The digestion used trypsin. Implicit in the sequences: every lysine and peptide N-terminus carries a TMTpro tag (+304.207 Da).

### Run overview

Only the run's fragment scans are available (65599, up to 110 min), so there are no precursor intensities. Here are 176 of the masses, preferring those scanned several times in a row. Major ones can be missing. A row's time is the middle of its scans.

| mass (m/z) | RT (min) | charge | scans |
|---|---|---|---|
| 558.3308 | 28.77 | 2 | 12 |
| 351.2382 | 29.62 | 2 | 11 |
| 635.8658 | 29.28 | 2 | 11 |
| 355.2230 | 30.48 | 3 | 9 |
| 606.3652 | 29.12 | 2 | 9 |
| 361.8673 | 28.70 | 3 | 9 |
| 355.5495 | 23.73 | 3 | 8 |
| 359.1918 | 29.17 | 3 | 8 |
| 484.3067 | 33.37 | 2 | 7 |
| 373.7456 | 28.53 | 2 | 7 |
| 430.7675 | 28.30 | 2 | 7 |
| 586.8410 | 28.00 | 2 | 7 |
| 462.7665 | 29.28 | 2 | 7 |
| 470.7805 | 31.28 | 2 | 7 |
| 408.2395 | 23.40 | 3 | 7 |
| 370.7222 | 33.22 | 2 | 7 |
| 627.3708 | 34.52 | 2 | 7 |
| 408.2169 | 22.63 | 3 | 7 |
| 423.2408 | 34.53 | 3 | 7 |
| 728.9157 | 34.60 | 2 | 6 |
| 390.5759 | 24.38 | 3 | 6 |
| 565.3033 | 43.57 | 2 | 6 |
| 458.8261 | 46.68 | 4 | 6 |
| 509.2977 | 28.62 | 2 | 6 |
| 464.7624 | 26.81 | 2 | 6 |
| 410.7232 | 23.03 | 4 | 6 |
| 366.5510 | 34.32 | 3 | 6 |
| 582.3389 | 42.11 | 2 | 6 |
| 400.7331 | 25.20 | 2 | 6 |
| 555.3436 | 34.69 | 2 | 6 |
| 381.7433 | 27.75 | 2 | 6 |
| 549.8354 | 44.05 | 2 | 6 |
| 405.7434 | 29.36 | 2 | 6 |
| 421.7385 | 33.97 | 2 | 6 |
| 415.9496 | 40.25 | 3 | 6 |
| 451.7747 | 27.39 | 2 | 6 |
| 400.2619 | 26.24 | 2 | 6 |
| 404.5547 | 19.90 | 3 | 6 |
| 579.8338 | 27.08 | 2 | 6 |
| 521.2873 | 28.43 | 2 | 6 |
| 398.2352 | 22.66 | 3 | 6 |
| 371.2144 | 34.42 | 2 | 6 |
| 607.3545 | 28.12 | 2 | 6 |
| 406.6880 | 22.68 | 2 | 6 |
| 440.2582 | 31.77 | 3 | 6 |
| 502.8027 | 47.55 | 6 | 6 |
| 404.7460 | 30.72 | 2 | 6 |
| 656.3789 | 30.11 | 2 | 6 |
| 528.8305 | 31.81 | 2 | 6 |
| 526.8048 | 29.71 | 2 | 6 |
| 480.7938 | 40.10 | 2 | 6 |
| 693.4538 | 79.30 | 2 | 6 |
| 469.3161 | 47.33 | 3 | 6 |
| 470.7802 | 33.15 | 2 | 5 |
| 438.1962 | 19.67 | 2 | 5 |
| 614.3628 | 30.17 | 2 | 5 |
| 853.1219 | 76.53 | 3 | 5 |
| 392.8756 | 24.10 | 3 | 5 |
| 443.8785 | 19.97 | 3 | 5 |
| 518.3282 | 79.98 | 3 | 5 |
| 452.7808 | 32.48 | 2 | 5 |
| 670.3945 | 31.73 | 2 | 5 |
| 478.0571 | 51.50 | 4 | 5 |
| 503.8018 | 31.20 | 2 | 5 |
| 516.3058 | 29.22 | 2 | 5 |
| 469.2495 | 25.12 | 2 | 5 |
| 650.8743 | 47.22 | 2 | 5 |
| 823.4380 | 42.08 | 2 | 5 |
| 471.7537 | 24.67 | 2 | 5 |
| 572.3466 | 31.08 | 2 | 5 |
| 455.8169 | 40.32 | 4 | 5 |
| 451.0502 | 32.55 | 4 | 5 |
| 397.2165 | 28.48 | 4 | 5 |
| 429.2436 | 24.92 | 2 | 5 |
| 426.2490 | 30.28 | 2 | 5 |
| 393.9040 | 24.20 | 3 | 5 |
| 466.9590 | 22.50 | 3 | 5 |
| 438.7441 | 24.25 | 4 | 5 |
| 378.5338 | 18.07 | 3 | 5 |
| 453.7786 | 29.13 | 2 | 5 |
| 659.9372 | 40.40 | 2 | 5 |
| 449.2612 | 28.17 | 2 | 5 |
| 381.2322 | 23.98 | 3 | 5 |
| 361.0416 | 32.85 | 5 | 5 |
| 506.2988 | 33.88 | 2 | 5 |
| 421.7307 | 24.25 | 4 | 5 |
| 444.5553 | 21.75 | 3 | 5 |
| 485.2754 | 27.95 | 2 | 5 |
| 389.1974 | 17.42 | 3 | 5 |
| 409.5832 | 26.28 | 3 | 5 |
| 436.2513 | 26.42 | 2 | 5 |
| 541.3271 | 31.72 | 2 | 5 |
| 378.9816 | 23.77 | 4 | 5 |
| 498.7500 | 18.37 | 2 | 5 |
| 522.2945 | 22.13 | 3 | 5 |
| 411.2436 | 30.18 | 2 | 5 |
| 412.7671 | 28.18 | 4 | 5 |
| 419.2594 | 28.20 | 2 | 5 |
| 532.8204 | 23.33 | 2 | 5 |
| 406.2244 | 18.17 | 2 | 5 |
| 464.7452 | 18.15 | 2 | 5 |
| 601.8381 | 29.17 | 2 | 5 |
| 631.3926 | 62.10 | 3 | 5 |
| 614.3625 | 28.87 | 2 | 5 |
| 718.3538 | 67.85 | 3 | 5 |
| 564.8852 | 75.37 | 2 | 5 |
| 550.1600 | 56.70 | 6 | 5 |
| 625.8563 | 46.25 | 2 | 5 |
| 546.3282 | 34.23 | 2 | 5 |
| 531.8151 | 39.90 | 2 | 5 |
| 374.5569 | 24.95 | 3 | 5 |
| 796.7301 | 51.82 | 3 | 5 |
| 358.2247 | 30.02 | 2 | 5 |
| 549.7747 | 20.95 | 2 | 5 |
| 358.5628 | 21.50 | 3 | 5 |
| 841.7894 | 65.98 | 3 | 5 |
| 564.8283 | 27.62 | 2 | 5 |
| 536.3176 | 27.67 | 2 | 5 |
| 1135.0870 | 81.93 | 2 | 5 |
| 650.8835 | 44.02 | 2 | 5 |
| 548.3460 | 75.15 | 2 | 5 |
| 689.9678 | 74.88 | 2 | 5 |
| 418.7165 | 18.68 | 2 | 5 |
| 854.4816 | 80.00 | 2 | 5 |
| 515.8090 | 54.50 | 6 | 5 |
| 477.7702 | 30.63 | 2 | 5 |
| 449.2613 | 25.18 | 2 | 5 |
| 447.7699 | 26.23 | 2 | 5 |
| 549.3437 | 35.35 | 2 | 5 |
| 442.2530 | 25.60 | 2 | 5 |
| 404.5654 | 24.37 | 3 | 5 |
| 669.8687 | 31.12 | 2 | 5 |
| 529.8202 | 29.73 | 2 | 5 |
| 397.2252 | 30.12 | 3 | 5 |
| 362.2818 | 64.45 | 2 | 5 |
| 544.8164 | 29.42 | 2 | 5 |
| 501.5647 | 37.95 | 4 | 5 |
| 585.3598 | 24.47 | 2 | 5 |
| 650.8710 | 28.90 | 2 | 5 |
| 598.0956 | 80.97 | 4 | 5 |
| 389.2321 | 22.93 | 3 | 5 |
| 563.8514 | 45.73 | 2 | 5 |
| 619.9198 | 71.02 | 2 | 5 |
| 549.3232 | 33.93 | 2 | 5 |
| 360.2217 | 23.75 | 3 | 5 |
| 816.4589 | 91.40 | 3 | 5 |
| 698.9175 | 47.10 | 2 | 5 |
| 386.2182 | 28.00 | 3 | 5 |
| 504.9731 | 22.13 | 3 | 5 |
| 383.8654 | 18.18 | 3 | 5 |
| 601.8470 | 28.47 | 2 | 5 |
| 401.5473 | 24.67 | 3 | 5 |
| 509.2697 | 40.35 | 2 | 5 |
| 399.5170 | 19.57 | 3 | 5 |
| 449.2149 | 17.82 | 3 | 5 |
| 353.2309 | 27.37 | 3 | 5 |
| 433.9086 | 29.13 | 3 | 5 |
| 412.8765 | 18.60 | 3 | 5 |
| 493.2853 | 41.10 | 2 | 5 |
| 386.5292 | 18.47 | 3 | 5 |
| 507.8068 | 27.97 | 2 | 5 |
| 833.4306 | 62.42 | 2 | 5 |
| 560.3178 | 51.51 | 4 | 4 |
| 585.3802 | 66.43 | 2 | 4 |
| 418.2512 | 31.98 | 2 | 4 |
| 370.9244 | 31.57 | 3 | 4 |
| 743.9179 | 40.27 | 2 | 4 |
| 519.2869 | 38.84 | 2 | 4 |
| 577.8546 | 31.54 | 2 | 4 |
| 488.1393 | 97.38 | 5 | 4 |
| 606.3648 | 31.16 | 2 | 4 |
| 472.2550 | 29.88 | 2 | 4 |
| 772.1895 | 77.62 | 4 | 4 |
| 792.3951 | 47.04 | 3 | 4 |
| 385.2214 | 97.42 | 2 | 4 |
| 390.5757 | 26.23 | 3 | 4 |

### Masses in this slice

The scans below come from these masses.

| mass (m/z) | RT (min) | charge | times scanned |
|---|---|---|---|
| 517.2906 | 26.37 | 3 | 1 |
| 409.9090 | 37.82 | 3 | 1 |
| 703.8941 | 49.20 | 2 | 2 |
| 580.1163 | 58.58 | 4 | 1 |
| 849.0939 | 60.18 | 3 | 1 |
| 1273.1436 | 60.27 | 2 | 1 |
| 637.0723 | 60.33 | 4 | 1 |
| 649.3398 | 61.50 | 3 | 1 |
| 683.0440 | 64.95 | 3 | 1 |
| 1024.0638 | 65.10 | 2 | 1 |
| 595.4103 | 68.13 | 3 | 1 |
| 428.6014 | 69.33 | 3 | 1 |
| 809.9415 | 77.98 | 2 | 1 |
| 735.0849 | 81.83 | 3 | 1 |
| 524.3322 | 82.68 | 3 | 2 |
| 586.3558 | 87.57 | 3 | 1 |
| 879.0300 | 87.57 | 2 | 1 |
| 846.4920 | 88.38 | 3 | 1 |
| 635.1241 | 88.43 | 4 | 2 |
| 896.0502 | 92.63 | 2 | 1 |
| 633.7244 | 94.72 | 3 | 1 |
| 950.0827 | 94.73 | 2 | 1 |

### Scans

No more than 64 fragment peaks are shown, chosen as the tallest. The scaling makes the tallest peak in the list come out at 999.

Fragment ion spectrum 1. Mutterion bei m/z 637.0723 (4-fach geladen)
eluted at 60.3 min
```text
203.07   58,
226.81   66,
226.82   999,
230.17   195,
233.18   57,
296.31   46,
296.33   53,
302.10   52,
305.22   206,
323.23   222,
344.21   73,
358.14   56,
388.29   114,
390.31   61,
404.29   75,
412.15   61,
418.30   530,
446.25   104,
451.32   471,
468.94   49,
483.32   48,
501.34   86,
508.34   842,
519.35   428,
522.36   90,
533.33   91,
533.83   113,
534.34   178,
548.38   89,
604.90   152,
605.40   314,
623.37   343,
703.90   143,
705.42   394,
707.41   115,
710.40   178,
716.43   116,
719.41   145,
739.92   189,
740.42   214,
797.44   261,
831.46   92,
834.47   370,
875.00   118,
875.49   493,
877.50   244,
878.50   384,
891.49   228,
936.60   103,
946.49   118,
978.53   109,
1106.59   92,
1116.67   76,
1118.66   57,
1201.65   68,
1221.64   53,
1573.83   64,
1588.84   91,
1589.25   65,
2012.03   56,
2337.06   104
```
Putative IDs:
1. ITWEGSQNQDADVSSDGK, probability 99%
Fragment matches:
451.32	y1 +K
508.34	y2 +G
623.37	y3 +D
710.40	y4 +S
797.44	y5 +S
418.30	b1 +I
519.35	b2 +T
705.42	b3 +W
834.47	b4 +E
891.49	b5 +G
978.53	b6 +S
1106.59	b7 +Q
878.50	y6-H2O
501.34	b2-H2O
390.31	a1
203.07	internal-SD
302.10	internal-DAD
358.14	internal-NQD
305.22	intact tag

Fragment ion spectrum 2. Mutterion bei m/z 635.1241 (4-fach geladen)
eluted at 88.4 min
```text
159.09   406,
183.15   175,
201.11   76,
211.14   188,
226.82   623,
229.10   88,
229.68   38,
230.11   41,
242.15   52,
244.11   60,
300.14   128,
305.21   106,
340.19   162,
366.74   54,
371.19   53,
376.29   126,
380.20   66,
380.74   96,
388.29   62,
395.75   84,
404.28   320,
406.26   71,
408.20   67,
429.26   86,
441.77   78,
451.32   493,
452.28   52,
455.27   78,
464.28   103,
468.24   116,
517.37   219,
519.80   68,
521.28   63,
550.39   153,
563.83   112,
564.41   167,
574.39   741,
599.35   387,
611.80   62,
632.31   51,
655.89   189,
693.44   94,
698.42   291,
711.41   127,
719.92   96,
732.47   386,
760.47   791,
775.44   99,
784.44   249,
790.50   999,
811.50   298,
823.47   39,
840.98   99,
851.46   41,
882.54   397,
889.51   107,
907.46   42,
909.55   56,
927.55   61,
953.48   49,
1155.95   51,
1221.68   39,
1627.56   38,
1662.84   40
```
Putative IDs:
1. VLGWPLEQLAAQHPELK, probability 99%
Fragment matches:
451.32	y1 +K
564.41	y2 +L
693.44	y3 +E
790.50	y4 +P
395.75	y4 2+
927.55	y5 +H
464.28	y5 2+
563.83	y7 2+ +AQ
599.35	y8 2+ +A
655.89	y9 2+ +L
719.92	y10 2+ +Q
784.44	y11 2+ +E
840.98	y12 2+ +L
889.51	y13 2+ +P
404.28	b1 +V
517.37	b2 +L
574.39	b3 +G
760.47	b4 +W
909.55	y5-H2O
455.27	y5-H2O 2+
519.80	y6-NH3 2+
711.41	y10-NH3 2+
775.44	y11-H2O 2+
376.29	a1
732.47	a4
183.15	internal-PL-CO
211.14	internal-PL
242.15	internal-QL
244.11	internal-GW
340.19	internal-PLE
371.19	internal-LEQ
408.20	internal-AAQH
468.24	internal-PLEQ
159.09	Imm-W
305.21	intact tag

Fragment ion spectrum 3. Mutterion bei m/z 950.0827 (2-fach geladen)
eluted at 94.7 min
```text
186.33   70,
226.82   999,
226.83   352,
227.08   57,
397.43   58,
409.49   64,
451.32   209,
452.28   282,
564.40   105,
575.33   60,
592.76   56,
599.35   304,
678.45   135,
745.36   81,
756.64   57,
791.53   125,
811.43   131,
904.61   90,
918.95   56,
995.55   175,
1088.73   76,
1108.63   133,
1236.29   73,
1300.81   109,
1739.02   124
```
Putative IDs:
1. FFPDLALLNIK, probability 99%
Fragment matches:
451.32	y1 +K
564.40	y2 +I
678.45	y3 +N
791.53	y4 +L
904.61	y5 +L
1088.73	y7 +LA
1300.81	y9 +PD
452.28	b1 +F
599.35	b2 +F
811.43	b4 +PD
995.55	b6 +LA
1108.63	b7 +L

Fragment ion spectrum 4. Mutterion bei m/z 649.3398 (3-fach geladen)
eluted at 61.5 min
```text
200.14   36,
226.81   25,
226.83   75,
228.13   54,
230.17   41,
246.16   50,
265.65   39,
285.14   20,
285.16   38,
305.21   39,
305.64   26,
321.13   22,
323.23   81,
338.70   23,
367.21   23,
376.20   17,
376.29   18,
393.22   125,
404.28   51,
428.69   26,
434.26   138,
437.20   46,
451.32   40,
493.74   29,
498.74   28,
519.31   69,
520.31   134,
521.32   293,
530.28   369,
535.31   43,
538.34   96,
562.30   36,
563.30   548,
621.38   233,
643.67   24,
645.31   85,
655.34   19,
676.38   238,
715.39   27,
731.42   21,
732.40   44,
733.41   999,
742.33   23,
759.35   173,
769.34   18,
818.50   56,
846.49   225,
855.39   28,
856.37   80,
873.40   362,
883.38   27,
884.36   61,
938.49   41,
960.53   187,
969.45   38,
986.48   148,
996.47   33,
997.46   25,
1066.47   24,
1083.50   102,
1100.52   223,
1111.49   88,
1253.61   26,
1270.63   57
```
Putative IDs:
1. EEIGINLNNDHFAR, probability 99%
Fragment matches:
246.16	y2 +AR
393.22	y3 +F
530.28	y4 +H
265.65	y4 2+
645.31	y5 +D
759.35	y6 +N
873.40	y7 +N
437.20	y7 2+
986.48	y8 +L
493.74	y8 2+
1100.52	y9 +N
1270.63	y11 +GI
434.26	b1 +E
563.30	b2 +E
676.38	b3 +I
733.41	b4 +G
846.49	b5 +I
960.53	b6 +N
376.20	y3-NH3
742.33	y6-NH3
855.39	y7-H2O
856.37	y7-NH3
428.69	y7-NH3 2+
969.45	y8-NH3
1083.50	y9-NH3
1253.61	y11-NH3
715.39	b4-H2O
535.31	a2
818.50	a5
643.67	precursor-NH3 3+
200.14	internal-IN-CO
228.13	internal-IN
285.14	internal-HF
285.16	internal-GIN
305.21	intact tag

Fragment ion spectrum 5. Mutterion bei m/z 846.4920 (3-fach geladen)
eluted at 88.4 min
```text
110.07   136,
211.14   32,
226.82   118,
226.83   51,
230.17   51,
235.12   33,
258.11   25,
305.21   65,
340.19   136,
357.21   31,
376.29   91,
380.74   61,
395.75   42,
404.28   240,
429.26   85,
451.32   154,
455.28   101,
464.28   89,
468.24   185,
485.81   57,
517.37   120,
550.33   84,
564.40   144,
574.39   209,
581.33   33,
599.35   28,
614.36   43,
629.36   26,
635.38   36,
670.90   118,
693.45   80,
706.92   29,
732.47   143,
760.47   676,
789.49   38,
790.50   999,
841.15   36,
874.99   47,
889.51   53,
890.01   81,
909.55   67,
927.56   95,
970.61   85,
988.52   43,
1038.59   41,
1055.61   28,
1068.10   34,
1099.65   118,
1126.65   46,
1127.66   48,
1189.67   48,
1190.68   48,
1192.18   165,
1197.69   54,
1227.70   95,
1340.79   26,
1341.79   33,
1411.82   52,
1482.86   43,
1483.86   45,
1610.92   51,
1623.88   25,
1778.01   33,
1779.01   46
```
Same neutral mass as scan 2, in a different charge state and at about the same time. Shared peaks include that scan's y2, y3, y4, y4 2+, y5, y5 2+, y8 2+ and y13 2+.
Putative IDs:
1. VLGWPLEQLAAQHPELK, probability 99%
Fragment matches:
451.32	y1 +K
564.40	y2 +L
693.45	y3 +E
790.50	y4 +P
395.75	y4 2+
927.56	y5 +H
464.28	y5 2+
1055.61	y6 +Q
1126.65	y7 +A
1197.69	y8 +A
599.35	y8 2+
1778.01	y13
889.51	y13 2+
404.28	b1 +V
517.37	b2 +L
574.39	b3 +G
760.47	b4 +W
970.61	b6 +PL
1099.65	b7 +E
1227.70	b8 +Q
1340.79	b9 +L
1411.82	b10 +A
1482.86	b11 +A
1610.92	b12 +Q
909.55	y5-H2O
455.28	y5-H2O 2+
1038.59	y6-NH3
376.29	a1
732.47	a4
211.14	internal-PL
235.12	internal-HP
258.11	internal-EQ
340.19	internal-PLE
468.24	internal-PLEQ
581.33	internal-PLEQL
110.07	Imm-H
305.21	intact tag
890.01	y13 2+ isotope
1127.66	y7 isotope
1341.79	b9 isotope
1483.86	b11 isotope
1779.01	y13 isotope

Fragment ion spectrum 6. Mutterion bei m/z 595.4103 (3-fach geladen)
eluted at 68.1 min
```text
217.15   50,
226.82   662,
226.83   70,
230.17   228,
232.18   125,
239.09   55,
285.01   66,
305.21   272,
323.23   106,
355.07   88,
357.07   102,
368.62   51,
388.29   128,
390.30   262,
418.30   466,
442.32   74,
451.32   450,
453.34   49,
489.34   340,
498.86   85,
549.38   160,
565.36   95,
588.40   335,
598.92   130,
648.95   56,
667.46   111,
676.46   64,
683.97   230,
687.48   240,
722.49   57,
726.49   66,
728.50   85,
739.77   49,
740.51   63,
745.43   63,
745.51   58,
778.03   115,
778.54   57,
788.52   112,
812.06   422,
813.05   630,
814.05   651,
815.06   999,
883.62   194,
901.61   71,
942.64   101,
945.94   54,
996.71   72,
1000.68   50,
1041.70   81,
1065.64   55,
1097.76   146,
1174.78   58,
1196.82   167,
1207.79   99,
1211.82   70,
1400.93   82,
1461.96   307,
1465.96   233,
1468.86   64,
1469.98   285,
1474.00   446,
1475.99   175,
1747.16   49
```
Putative IDs:
1. LAVVTIKK, probability 99%
Fragment matches:
451.32	y1 +K
883.62	y2 +K
442.32	y2 2+
996.71	y3 +I
498.86	y3 2+
1097.76	y4 +T
549.38	y4 2+
1196.82	y5 +V
598.92	y5 2+
683.97	y7 2+ +AV
418.30	b1 +L
489.34	b2 +A
588.40	b3 +V
687.48	b4 +V
788.52	b5 +T
901.61	b6 +I
667.46	b7 2+ +K
390.30	a1
305.21	intact tag

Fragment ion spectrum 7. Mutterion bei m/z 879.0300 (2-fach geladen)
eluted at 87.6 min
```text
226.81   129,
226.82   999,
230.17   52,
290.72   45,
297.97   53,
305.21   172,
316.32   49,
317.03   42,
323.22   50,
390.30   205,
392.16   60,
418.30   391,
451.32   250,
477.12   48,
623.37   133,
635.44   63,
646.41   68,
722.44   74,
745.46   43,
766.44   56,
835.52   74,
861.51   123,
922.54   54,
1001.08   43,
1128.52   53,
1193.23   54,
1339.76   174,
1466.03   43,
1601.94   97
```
Putative IDs:
1. IPYMIIVGDK, probability 99%
Fragment matches:
451.32	y1 +K
623.37	y3 +GD
722.44	y4 +V
835.52	y5 +I
1339.76	y9
418.30	b1 +I
922.54	b5
390.30	a1
392.16	internal-PYM
305.21	intact tag

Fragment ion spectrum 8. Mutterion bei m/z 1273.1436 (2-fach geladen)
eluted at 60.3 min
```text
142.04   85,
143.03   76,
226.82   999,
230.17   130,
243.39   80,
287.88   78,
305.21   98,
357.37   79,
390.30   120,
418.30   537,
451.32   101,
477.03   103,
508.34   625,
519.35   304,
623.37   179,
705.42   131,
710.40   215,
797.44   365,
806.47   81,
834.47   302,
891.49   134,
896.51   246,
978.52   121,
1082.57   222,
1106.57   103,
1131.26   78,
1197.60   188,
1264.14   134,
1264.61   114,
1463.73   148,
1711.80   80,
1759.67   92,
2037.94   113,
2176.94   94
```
Same neutral mass as scan 1, at another charge and at about the same time. Shared peaks include that scan's b5, b6, b7, y1, y2, y3, y4 and y5.
Putative IDs:
1. ITWEGSQNQDADVSSDGK, probability 90%
Fragment matches:
451.32	y1 +K
508.34	y2 +G
623.37	y3 +D
710.40	y4 +S
797.44	y5 +S
896.51	y6 +V
1082.57	y8 +AD
1197.60	y9 +D
1711.80	y14
418.30	b1 +I
519.35	b2 +T
705.42	b3 +W
834.47	b4 +E
891.49	b5 +G
978.52	b6 +S
1106.57	b7 +Q
1463.73	b10 +NQD
2037.94	b16
390.30	a1
806.47	a4
1264.14	precursor-H2O 2+
1264.61	precursor-NH3 2+
305.21	intact tag

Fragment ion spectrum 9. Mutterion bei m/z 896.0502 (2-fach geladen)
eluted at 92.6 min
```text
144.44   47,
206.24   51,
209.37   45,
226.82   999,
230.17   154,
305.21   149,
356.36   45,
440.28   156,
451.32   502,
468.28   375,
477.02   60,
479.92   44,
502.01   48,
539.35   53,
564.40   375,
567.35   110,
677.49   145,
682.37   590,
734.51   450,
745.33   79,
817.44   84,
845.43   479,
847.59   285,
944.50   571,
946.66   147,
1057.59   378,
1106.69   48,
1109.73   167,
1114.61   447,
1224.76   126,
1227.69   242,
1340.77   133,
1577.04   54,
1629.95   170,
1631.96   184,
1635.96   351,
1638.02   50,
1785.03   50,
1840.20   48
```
Putative IDs:
1. YVDYVLGILK, probability 75%
2. YVDYVLGIIK, probability 25%
The I/L forms fit the peaks equally well.
Fragment matches, taking the likeliest candidate:
451.32	y1 +K
564.40	y2 +L
677.49	y3 +I
734.51	y4 +G
847.59	y5 +L
946.66	y6 +V
1109.73	y7 +Y
1224.76	y8 +D
468.28	b1 +Y
567.35	b2 +V
682.37	b3 +D
845.43	b4 +Y
944.50	b5 +V
1057.59	b6 +L
1114.61	b7 +G
1227.69	b8 +I
1340.77	b9 +L
440.28	a1
539.35	a2
817.44	a4
305.21	intact tag

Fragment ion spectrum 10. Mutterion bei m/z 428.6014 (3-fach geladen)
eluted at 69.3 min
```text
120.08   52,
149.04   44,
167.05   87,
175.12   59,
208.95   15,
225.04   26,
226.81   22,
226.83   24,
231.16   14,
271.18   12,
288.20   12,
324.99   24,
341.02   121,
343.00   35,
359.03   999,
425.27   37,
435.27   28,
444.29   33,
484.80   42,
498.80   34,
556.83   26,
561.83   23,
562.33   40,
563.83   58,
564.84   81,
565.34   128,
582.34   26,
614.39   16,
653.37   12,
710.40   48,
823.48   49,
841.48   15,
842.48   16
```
Putative IDs:
1. RLGAFFIR, probability 99%
Fragment matches:
175.12	y1 +R
288.20	y2 +I
435.27	y3 +F
582.34	y4 +F
653.37	y5 +A
710.40	y6 +G
823.48	y7 +L
231.16	b1 2+ +R
425.27	b5 2+
498.80	b6 2+ +F
271.18	y2-NH3
614.39	b3-NH3
120.08	Imm-F

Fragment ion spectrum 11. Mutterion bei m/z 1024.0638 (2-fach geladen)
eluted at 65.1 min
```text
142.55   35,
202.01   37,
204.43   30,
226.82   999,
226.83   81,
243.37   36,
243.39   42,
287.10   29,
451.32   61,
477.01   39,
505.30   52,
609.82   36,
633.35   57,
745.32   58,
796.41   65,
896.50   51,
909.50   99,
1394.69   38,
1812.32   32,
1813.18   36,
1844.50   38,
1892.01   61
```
Putative IDs:
1. AEQYLLENETTK, probability 99%
Fragment matches:
451.32	y1 +K
896.50	y5
505.30	b2 +AE
633.35	b3 +Q
796.41	b4 +Y
909.50	b5 +L
1394.69	b9

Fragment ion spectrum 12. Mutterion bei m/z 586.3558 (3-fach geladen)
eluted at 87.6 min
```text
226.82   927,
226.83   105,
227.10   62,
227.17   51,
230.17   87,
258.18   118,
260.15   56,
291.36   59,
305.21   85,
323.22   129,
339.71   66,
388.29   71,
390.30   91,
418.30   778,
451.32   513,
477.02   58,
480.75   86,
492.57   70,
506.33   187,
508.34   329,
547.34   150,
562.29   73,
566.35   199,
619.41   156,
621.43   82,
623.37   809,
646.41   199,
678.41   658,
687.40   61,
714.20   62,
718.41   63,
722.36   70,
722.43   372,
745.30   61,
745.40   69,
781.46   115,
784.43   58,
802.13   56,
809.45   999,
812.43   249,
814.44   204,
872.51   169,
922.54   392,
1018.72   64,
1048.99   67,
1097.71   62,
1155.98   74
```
The same neutral mass as scan 7, at another charge and at about the same time. The peaks in common include scan 7's b1, b5, y1, y3 and y4.
Putative IDs:
1. IPYMIIVGDK, probability 99%
Fragment matches:
451.32	y1 +K
566.35	y2 +D
623.37	y3 +G
722.43	y4 +V
418.30	b1 +I
678.41	b3 +PY
809.45	b4 +M
922.54	b5 +I
390.30	a1
781.46	a4
227.17	internal-II
305.21	intact tag

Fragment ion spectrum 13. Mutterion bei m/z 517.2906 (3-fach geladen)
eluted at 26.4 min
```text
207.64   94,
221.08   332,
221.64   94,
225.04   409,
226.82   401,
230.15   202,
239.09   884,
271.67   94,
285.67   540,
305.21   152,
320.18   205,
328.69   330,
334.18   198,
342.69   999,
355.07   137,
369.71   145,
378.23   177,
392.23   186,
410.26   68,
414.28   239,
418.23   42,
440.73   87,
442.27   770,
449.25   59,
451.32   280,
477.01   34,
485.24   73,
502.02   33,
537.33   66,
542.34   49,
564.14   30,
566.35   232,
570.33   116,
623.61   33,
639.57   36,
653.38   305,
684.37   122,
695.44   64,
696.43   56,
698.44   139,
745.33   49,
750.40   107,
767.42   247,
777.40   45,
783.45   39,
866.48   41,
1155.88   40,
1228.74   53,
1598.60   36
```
Putative IDs:
1. HQNVNSDK, probability 99%
Fragment matches:
451.32	y1 +K
566.35	y2 +D
653.38	y3 +S
767.42	y4 +N
866.48	y5 +V
442.27	b1 +H
221.64	b1 2+
570.33	b2 +Q
285.67	b2 2+
684.37	b3 +N
342.69	b3 2+
392.23	b4 2+ +V
449.25	b5 2+ +N
750.40	y4-NH3
334.18	b3-NH3 2+
440.73	b5-NH3 2+
414.28	a1
542.34	a2
305.21	intact tag

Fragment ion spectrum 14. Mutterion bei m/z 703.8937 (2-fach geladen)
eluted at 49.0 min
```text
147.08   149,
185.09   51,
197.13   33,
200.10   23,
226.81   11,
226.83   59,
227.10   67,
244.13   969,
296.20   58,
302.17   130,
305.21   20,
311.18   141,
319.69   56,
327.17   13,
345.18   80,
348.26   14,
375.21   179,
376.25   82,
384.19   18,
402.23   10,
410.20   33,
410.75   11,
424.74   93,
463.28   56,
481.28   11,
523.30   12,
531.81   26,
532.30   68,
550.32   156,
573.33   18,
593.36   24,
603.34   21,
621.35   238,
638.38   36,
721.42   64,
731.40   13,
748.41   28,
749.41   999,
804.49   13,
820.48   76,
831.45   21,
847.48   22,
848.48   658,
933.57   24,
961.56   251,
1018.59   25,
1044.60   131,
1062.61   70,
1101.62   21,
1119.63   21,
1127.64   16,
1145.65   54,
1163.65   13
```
Putative IDs:
1. ASSAQVITTPQ, probability 99%
Fragment matches:
147.08	y1 +Q
244.13	y2 +P
345.18	y3 +T
376.25	b1 +A
463.28	b2 +S
550.32	b3 +S
621.35	b4 +A
749.41	b5 +Q
848.48	b6 +V
961.56	b7 +I
1062.61	b8 +T
1163.65	b9 +T
227.10	y2-NH3
327.17	y3-H2O
532.30	b3-H2O
603.34	b4-H2O
731.40	b5-H2O
831.45	b6-NH3
1044.60	b8-H2O
1145.65	b9-H2O
348.26	a1
593.36	a4
721.42	a5
820.48	a6
933.57	a7
200.10	internal-AQ
305.21	intact tag

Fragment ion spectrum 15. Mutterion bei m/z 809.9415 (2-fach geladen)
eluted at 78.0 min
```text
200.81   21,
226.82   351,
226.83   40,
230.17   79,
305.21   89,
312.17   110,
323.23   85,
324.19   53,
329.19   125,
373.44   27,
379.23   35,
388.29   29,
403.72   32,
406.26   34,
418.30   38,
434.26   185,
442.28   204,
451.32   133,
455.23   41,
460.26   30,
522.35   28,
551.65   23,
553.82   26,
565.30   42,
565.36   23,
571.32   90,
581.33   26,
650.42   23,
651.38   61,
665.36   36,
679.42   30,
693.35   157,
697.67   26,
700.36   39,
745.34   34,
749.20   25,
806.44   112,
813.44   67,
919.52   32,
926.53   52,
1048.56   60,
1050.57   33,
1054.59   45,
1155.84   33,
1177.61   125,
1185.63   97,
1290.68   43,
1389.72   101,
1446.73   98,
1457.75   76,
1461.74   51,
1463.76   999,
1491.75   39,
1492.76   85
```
Putative IDs:
1. EMQILEELPGR, probability 99%
Fragment matches:
329.19	y3 +PGR
442.28	y4 +L
571.32	y5 +E
700.36	y6 +E
813.44	y7 +L
926.53	y8 +I
1054.59	y9 +Q
1185.63	y10 +M
434.26	b1 +E
565.30	b2 +M
693.35	b3 +Q
806.44	b4 +I
919.52	b5 +L
1048.56	b6 +E
1177.61	b7 +E
1290.68	b8 +L
312.17	y3-NH3
406.26	a1
665.36	a3
305.21	intact tag

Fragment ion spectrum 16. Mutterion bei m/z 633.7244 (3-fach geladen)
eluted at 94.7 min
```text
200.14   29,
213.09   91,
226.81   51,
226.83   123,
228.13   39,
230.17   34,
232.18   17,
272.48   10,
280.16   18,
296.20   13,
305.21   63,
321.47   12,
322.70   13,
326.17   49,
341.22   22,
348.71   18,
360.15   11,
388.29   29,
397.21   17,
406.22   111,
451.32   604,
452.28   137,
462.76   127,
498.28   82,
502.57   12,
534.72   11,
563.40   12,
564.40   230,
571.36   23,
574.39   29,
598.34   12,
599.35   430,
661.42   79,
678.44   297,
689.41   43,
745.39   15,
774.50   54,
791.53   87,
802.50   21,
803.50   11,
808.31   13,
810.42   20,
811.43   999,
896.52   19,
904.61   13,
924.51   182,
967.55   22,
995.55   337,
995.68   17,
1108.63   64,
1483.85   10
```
The same neutral mass as scan 3, in a different charge state and at about the same time. Recurring here: scan 3's b4, b6, b7, y1, y2, y3, y4 and y5.
Putative IDs:
1. FFPDLALLNIK, probability 99%
Fragment matches:
451.32	y1 +K
564.40	y2 +I
678.44	y3 +N
791.53	y4 +L
904.61	y5 +L
452.28	b1 +F
599.35	b2 +F
811.43	b4 +PD
924.51	b5 +L
995.55	b6 +A
1108.63	b7 +L
661.42	y3-NH3
774.50	y4-NH3
571.36	a2
896.52	a5
967.55	a6
200.14	internal-LN-CO
213.09	internal-PD
228.13	internal-LN
326.17	internal-PDL
341.22	internal-LLN
360.15	internal-FPD
397.21	internal-PDLA
305.21	intact tag

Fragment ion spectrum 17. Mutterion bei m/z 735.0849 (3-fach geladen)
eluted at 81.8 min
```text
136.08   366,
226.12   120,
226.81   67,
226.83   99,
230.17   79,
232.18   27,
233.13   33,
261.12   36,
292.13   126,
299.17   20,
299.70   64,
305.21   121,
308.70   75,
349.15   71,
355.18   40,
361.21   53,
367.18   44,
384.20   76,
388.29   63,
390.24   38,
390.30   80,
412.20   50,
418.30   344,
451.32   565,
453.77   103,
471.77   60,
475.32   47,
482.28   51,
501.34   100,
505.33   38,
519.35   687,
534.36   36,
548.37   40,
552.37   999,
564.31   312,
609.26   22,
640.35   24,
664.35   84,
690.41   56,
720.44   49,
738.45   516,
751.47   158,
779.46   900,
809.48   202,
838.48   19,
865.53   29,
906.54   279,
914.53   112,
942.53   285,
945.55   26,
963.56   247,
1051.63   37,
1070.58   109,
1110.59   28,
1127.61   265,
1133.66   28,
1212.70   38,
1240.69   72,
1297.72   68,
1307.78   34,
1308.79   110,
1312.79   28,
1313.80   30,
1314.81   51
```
Putative IDs:
1. LTPYYQGIGPAWTK, probability 99%
Fragment matches:
451.32	y1 +K
552.37	y2 +T
738.45	y3 +W
809.48	y4 +A
906.54	y5 +P
453.77	y5 2+
963.56	y6 +G
482.28	y6 2+
1133.66	y8 +GI
418.30	b1 +L
519.35	b2 +T
779.46	b4 +PY
942.53	b5 +Y
1070.58	b6 +Q
1127.61	b7 +G
1240.69	b8 +I
1297.72	b9 +G
534.36	y2-H2O
720.44	y3-H2O
361.21	y3-NH3 2+
945.55	y6-H2O
501.34	b2-H2O
1110.59	b7-NH3
390.30	a1
751.47	a4
914.53	a5
1212.70	a8
226.12	internal-GPA
233.13	internal-PY-CO
261.12	internal-PY
292.13	internal-YQ
299.17	internal-QGI
349.15	internal-YQG
355.18	internal-PAW
412.20	internal-GPAW
609.26	internal-PYYQG
136.08	Imm-Y
305.21	intact tag

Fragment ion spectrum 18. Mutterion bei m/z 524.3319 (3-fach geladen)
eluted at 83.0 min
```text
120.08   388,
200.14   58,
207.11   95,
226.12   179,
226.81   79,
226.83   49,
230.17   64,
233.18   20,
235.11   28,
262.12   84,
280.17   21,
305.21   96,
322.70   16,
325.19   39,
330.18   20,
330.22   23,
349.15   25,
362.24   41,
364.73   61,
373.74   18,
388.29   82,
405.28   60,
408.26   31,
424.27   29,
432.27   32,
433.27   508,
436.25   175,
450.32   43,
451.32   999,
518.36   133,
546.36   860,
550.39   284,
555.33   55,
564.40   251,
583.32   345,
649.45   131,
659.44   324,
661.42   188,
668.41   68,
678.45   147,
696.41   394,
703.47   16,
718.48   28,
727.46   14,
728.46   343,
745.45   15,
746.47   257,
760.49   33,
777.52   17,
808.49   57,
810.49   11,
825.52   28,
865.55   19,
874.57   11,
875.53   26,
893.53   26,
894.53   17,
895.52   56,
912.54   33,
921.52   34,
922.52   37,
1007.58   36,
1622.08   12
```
Putative IDs:
1. GAILSFNLK, probability 99%
Fragment matches:
451.32	y1 +K
564.40	y2 +L
678.45	y3 +N
825.52	y4 +F
912.54	y5 +S
362.24	b1 +G
433.27	b2 +A
546.36	b3 +I
659.44	b4 +L
746.47	b5 +S
893.53	b6 +F
1007.58	b7 +N
661.42	y3-NH3
808.49	y4-NH3
894.53	y5-H2O
895.52	y5-NH3
728.46	b5-H2O
875.53	b6-H2O
405.28	a2
518.36	a3
718.48	a5
207.11	internal-SF-CO
235.11	internal-SF
262.12	internal-FN
349.15	internal-SFN
120.08	Imm-F
305.21	intact tag

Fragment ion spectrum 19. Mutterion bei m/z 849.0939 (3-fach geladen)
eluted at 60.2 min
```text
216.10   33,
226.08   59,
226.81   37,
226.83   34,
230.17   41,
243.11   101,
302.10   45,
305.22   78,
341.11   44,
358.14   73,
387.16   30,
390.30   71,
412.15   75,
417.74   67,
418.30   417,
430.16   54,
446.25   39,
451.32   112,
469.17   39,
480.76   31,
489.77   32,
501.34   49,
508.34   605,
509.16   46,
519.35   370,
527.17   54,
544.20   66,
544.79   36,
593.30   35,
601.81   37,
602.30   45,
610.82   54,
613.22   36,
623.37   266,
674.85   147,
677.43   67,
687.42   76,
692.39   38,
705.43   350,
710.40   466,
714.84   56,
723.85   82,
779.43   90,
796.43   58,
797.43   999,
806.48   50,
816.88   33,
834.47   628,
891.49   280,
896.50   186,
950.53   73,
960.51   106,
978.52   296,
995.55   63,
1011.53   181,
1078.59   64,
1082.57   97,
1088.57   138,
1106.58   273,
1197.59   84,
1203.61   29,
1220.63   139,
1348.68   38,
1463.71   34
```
Same neutral mass as scan 1, at another charge and at about the same time. The peaks in common include that scan's b5, b6, b7, y1, y2, y3, y4 and y5.
Putative IDs:
1. ITWEGSQNQDADVSSDGK, probability 99%
Fragment matches:
451.32	y1 +K
508.34	y2 +G
623.37	y3 +D
710.40	y4 +S
797.43	y5 +S
896.50	y6 +V
1011.53	y7 +D
1082.57	y8 +A
1197.59	y9 +D
418.30	b1 +I
519.35	b2 +T
705.43	b3 +W
834.47	b4 +E
891.49	b5 +G
978.52	b6 +S
1106.58	b7 +Q
1220.63	b8 +N
1348.68	b9 +Q
1463.71	b10 +D
692.39	y4-H2O
779.43	y5-H2O
501.34	b2-H2O
687.42	b3-H2O
960.51	b6-H2O
1088.57	b7-H2O
1203.61	b8-NH3
390.30	a1
677.43	a3
806.48	a4
950.53	a6
1078.59	a7
216.10	internal-SQ
243.11	internal-QN
302.10	internal-DAD
358.14	internal-NQD
387.16	internal-GSQN
430.16	internal-QDAD
305.22	intact tag

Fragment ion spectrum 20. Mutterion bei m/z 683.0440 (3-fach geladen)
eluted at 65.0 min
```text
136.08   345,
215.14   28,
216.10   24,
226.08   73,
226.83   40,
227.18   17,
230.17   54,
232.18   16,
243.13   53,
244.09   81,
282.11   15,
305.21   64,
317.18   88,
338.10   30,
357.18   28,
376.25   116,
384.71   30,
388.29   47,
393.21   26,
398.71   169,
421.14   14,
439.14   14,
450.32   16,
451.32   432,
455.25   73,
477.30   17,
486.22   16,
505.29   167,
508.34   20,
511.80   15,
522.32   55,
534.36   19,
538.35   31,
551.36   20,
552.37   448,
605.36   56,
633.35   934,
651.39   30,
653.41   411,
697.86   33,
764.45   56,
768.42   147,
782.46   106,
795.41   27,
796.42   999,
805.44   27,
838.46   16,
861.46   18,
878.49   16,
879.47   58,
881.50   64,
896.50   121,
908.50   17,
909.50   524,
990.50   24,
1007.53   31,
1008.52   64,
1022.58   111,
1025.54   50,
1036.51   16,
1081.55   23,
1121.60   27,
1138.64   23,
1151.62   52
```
The same neutral mass as scan 11, at another charge and at about the same time. Recurring here: that scan's b2, b3, b4, b5, y1 and y5.
Putative IDs:
1. AEQYLLENETTK, probability 99%
Fragment matches:
451.32	y1 +K
552.37	y2 +T
653.41	y3 +T
782.46	y4 +E
896.50	y5 +N
1025.54	y6 +E
1138.64	y7 +L
376.25	b1 +A
505.29	b2 +E
633.35	b3 +Q
796.42	b4 +Y
909.50	b5 +L
1022.58	b6 +L
1151.62	b7 +E
534.36	y2-H2O
764.45	y4-H2O
878.49	y5-H2O
879.47	y5-NH3
1007.53	y6-H2O
1008.52	y6-NH3
1121.60	y7-NH3
477.30	a2
605.36	a3
768.42	a4
881.50	a5
215.14	internal-LE-CO
216.10	internal-EN-CO
226.08	internal-EN-H2O
227.18	internal-LL
243.13	internal-LE
244.09	internal-EN
357.18	internal-LEN
486.22	internal-LENE
136.08	Imm-Y
305.21	intact tag

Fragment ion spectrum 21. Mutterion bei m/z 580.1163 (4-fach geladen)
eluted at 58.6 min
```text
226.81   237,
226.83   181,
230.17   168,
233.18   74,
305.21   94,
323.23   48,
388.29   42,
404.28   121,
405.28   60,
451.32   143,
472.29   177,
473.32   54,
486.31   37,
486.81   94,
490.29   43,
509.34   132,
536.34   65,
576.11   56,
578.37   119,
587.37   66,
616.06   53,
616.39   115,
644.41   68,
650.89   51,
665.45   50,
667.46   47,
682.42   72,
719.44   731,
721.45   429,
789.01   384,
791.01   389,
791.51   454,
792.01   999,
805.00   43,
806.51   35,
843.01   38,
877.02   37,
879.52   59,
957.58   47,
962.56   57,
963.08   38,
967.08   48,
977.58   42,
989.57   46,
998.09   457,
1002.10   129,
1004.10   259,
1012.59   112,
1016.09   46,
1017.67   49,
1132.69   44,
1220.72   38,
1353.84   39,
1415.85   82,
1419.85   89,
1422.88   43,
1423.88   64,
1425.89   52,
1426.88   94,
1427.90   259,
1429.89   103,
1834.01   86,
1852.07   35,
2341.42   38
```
Putative IDs:
1. VYVKSDKIPTVR, probability 50%
Fragment matches:
472.29	y4
1017.67	y6 +KI
509.34	y6 2+
1132.69	y7 +D
957.58	y11 2+
404.28	b1 +V
650.89	b6 2+
578.37	b7 3+ +K
616.06	b8 3+ +I
305.21	intact tag
616.39	b8 3+ isotope

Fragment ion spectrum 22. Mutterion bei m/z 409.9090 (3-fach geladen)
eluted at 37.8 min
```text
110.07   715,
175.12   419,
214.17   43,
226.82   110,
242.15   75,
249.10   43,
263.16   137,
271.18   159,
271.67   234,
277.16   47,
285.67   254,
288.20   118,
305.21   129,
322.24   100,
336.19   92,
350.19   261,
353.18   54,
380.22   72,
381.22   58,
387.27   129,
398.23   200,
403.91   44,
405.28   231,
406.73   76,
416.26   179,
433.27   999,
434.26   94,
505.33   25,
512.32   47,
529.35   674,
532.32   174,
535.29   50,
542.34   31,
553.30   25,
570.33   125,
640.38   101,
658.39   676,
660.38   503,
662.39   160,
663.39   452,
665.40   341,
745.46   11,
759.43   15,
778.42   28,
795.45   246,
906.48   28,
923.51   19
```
Putative IDs:
1. QHELQLR, probability 99%
Fragment matches:
175.12	y1 +R
288.20	y2 +L
416.26	y3 +Q
529.35	y4 +L
658.39	y5 +E
795.45	y6 +H
398.23	y6 2+
433.27	b1 +Q
570.33	b2 +H
285.67	b2 2+
350.19	b3 2+ +E
406.73	b4 2+ +L
271.18	y2-NH3
512.32	y4-NH3
640.38	y5-H2O
778.42	y6-NH3
553.30	b2-NH3
277.16	b2-NH3 2+
405.28	a1
542.34	a2
403.91	precursor-H2O 3+
242.15	internal-LQ
110.07	Imm-H
305.21	intact tag

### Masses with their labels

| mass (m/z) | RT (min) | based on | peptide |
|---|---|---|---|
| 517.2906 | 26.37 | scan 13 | HQNVNSDK |
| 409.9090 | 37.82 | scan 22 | QHELQLR |
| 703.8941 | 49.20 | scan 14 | ASSAQVITTPQ |
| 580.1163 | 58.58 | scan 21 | VYVKSDKIPTVR (only a guess) |
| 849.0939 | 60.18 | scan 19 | ITWEGSQNQDADVSSDGK |
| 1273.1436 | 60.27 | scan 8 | ITWEGSQNQDADVSSDGK |
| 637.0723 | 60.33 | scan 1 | ITWEGSQNQDADVSSDGK |
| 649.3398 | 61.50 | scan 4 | EEIGINLNNDHFAR |
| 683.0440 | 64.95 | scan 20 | AEQYLLENETTK |
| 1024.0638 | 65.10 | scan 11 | AEQYLLENETTK |
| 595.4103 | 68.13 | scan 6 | LAVVTIKK |
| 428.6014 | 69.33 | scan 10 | RLGAFFIR |
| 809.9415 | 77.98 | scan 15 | EMQILEELPGR |
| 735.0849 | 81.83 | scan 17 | LTPYYQGIGPAWTK |
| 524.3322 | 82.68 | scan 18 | GAILSFNLK |
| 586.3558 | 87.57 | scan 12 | IPYMIIVGDK |
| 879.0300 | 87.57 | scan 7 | IPYMIIVGDK |
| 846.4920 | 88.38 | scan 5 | VLGWPLEQLAAQHPELK |
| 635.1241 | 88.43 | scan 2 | VLGWPLEQLAAQHPELK |
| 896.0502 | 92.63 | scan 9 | YVDYVLGILK (I or L uncertain) |
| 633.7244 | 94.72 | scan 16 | FFPDLALLNIK |
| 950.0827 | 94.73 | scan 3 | FFPDLALLNIK |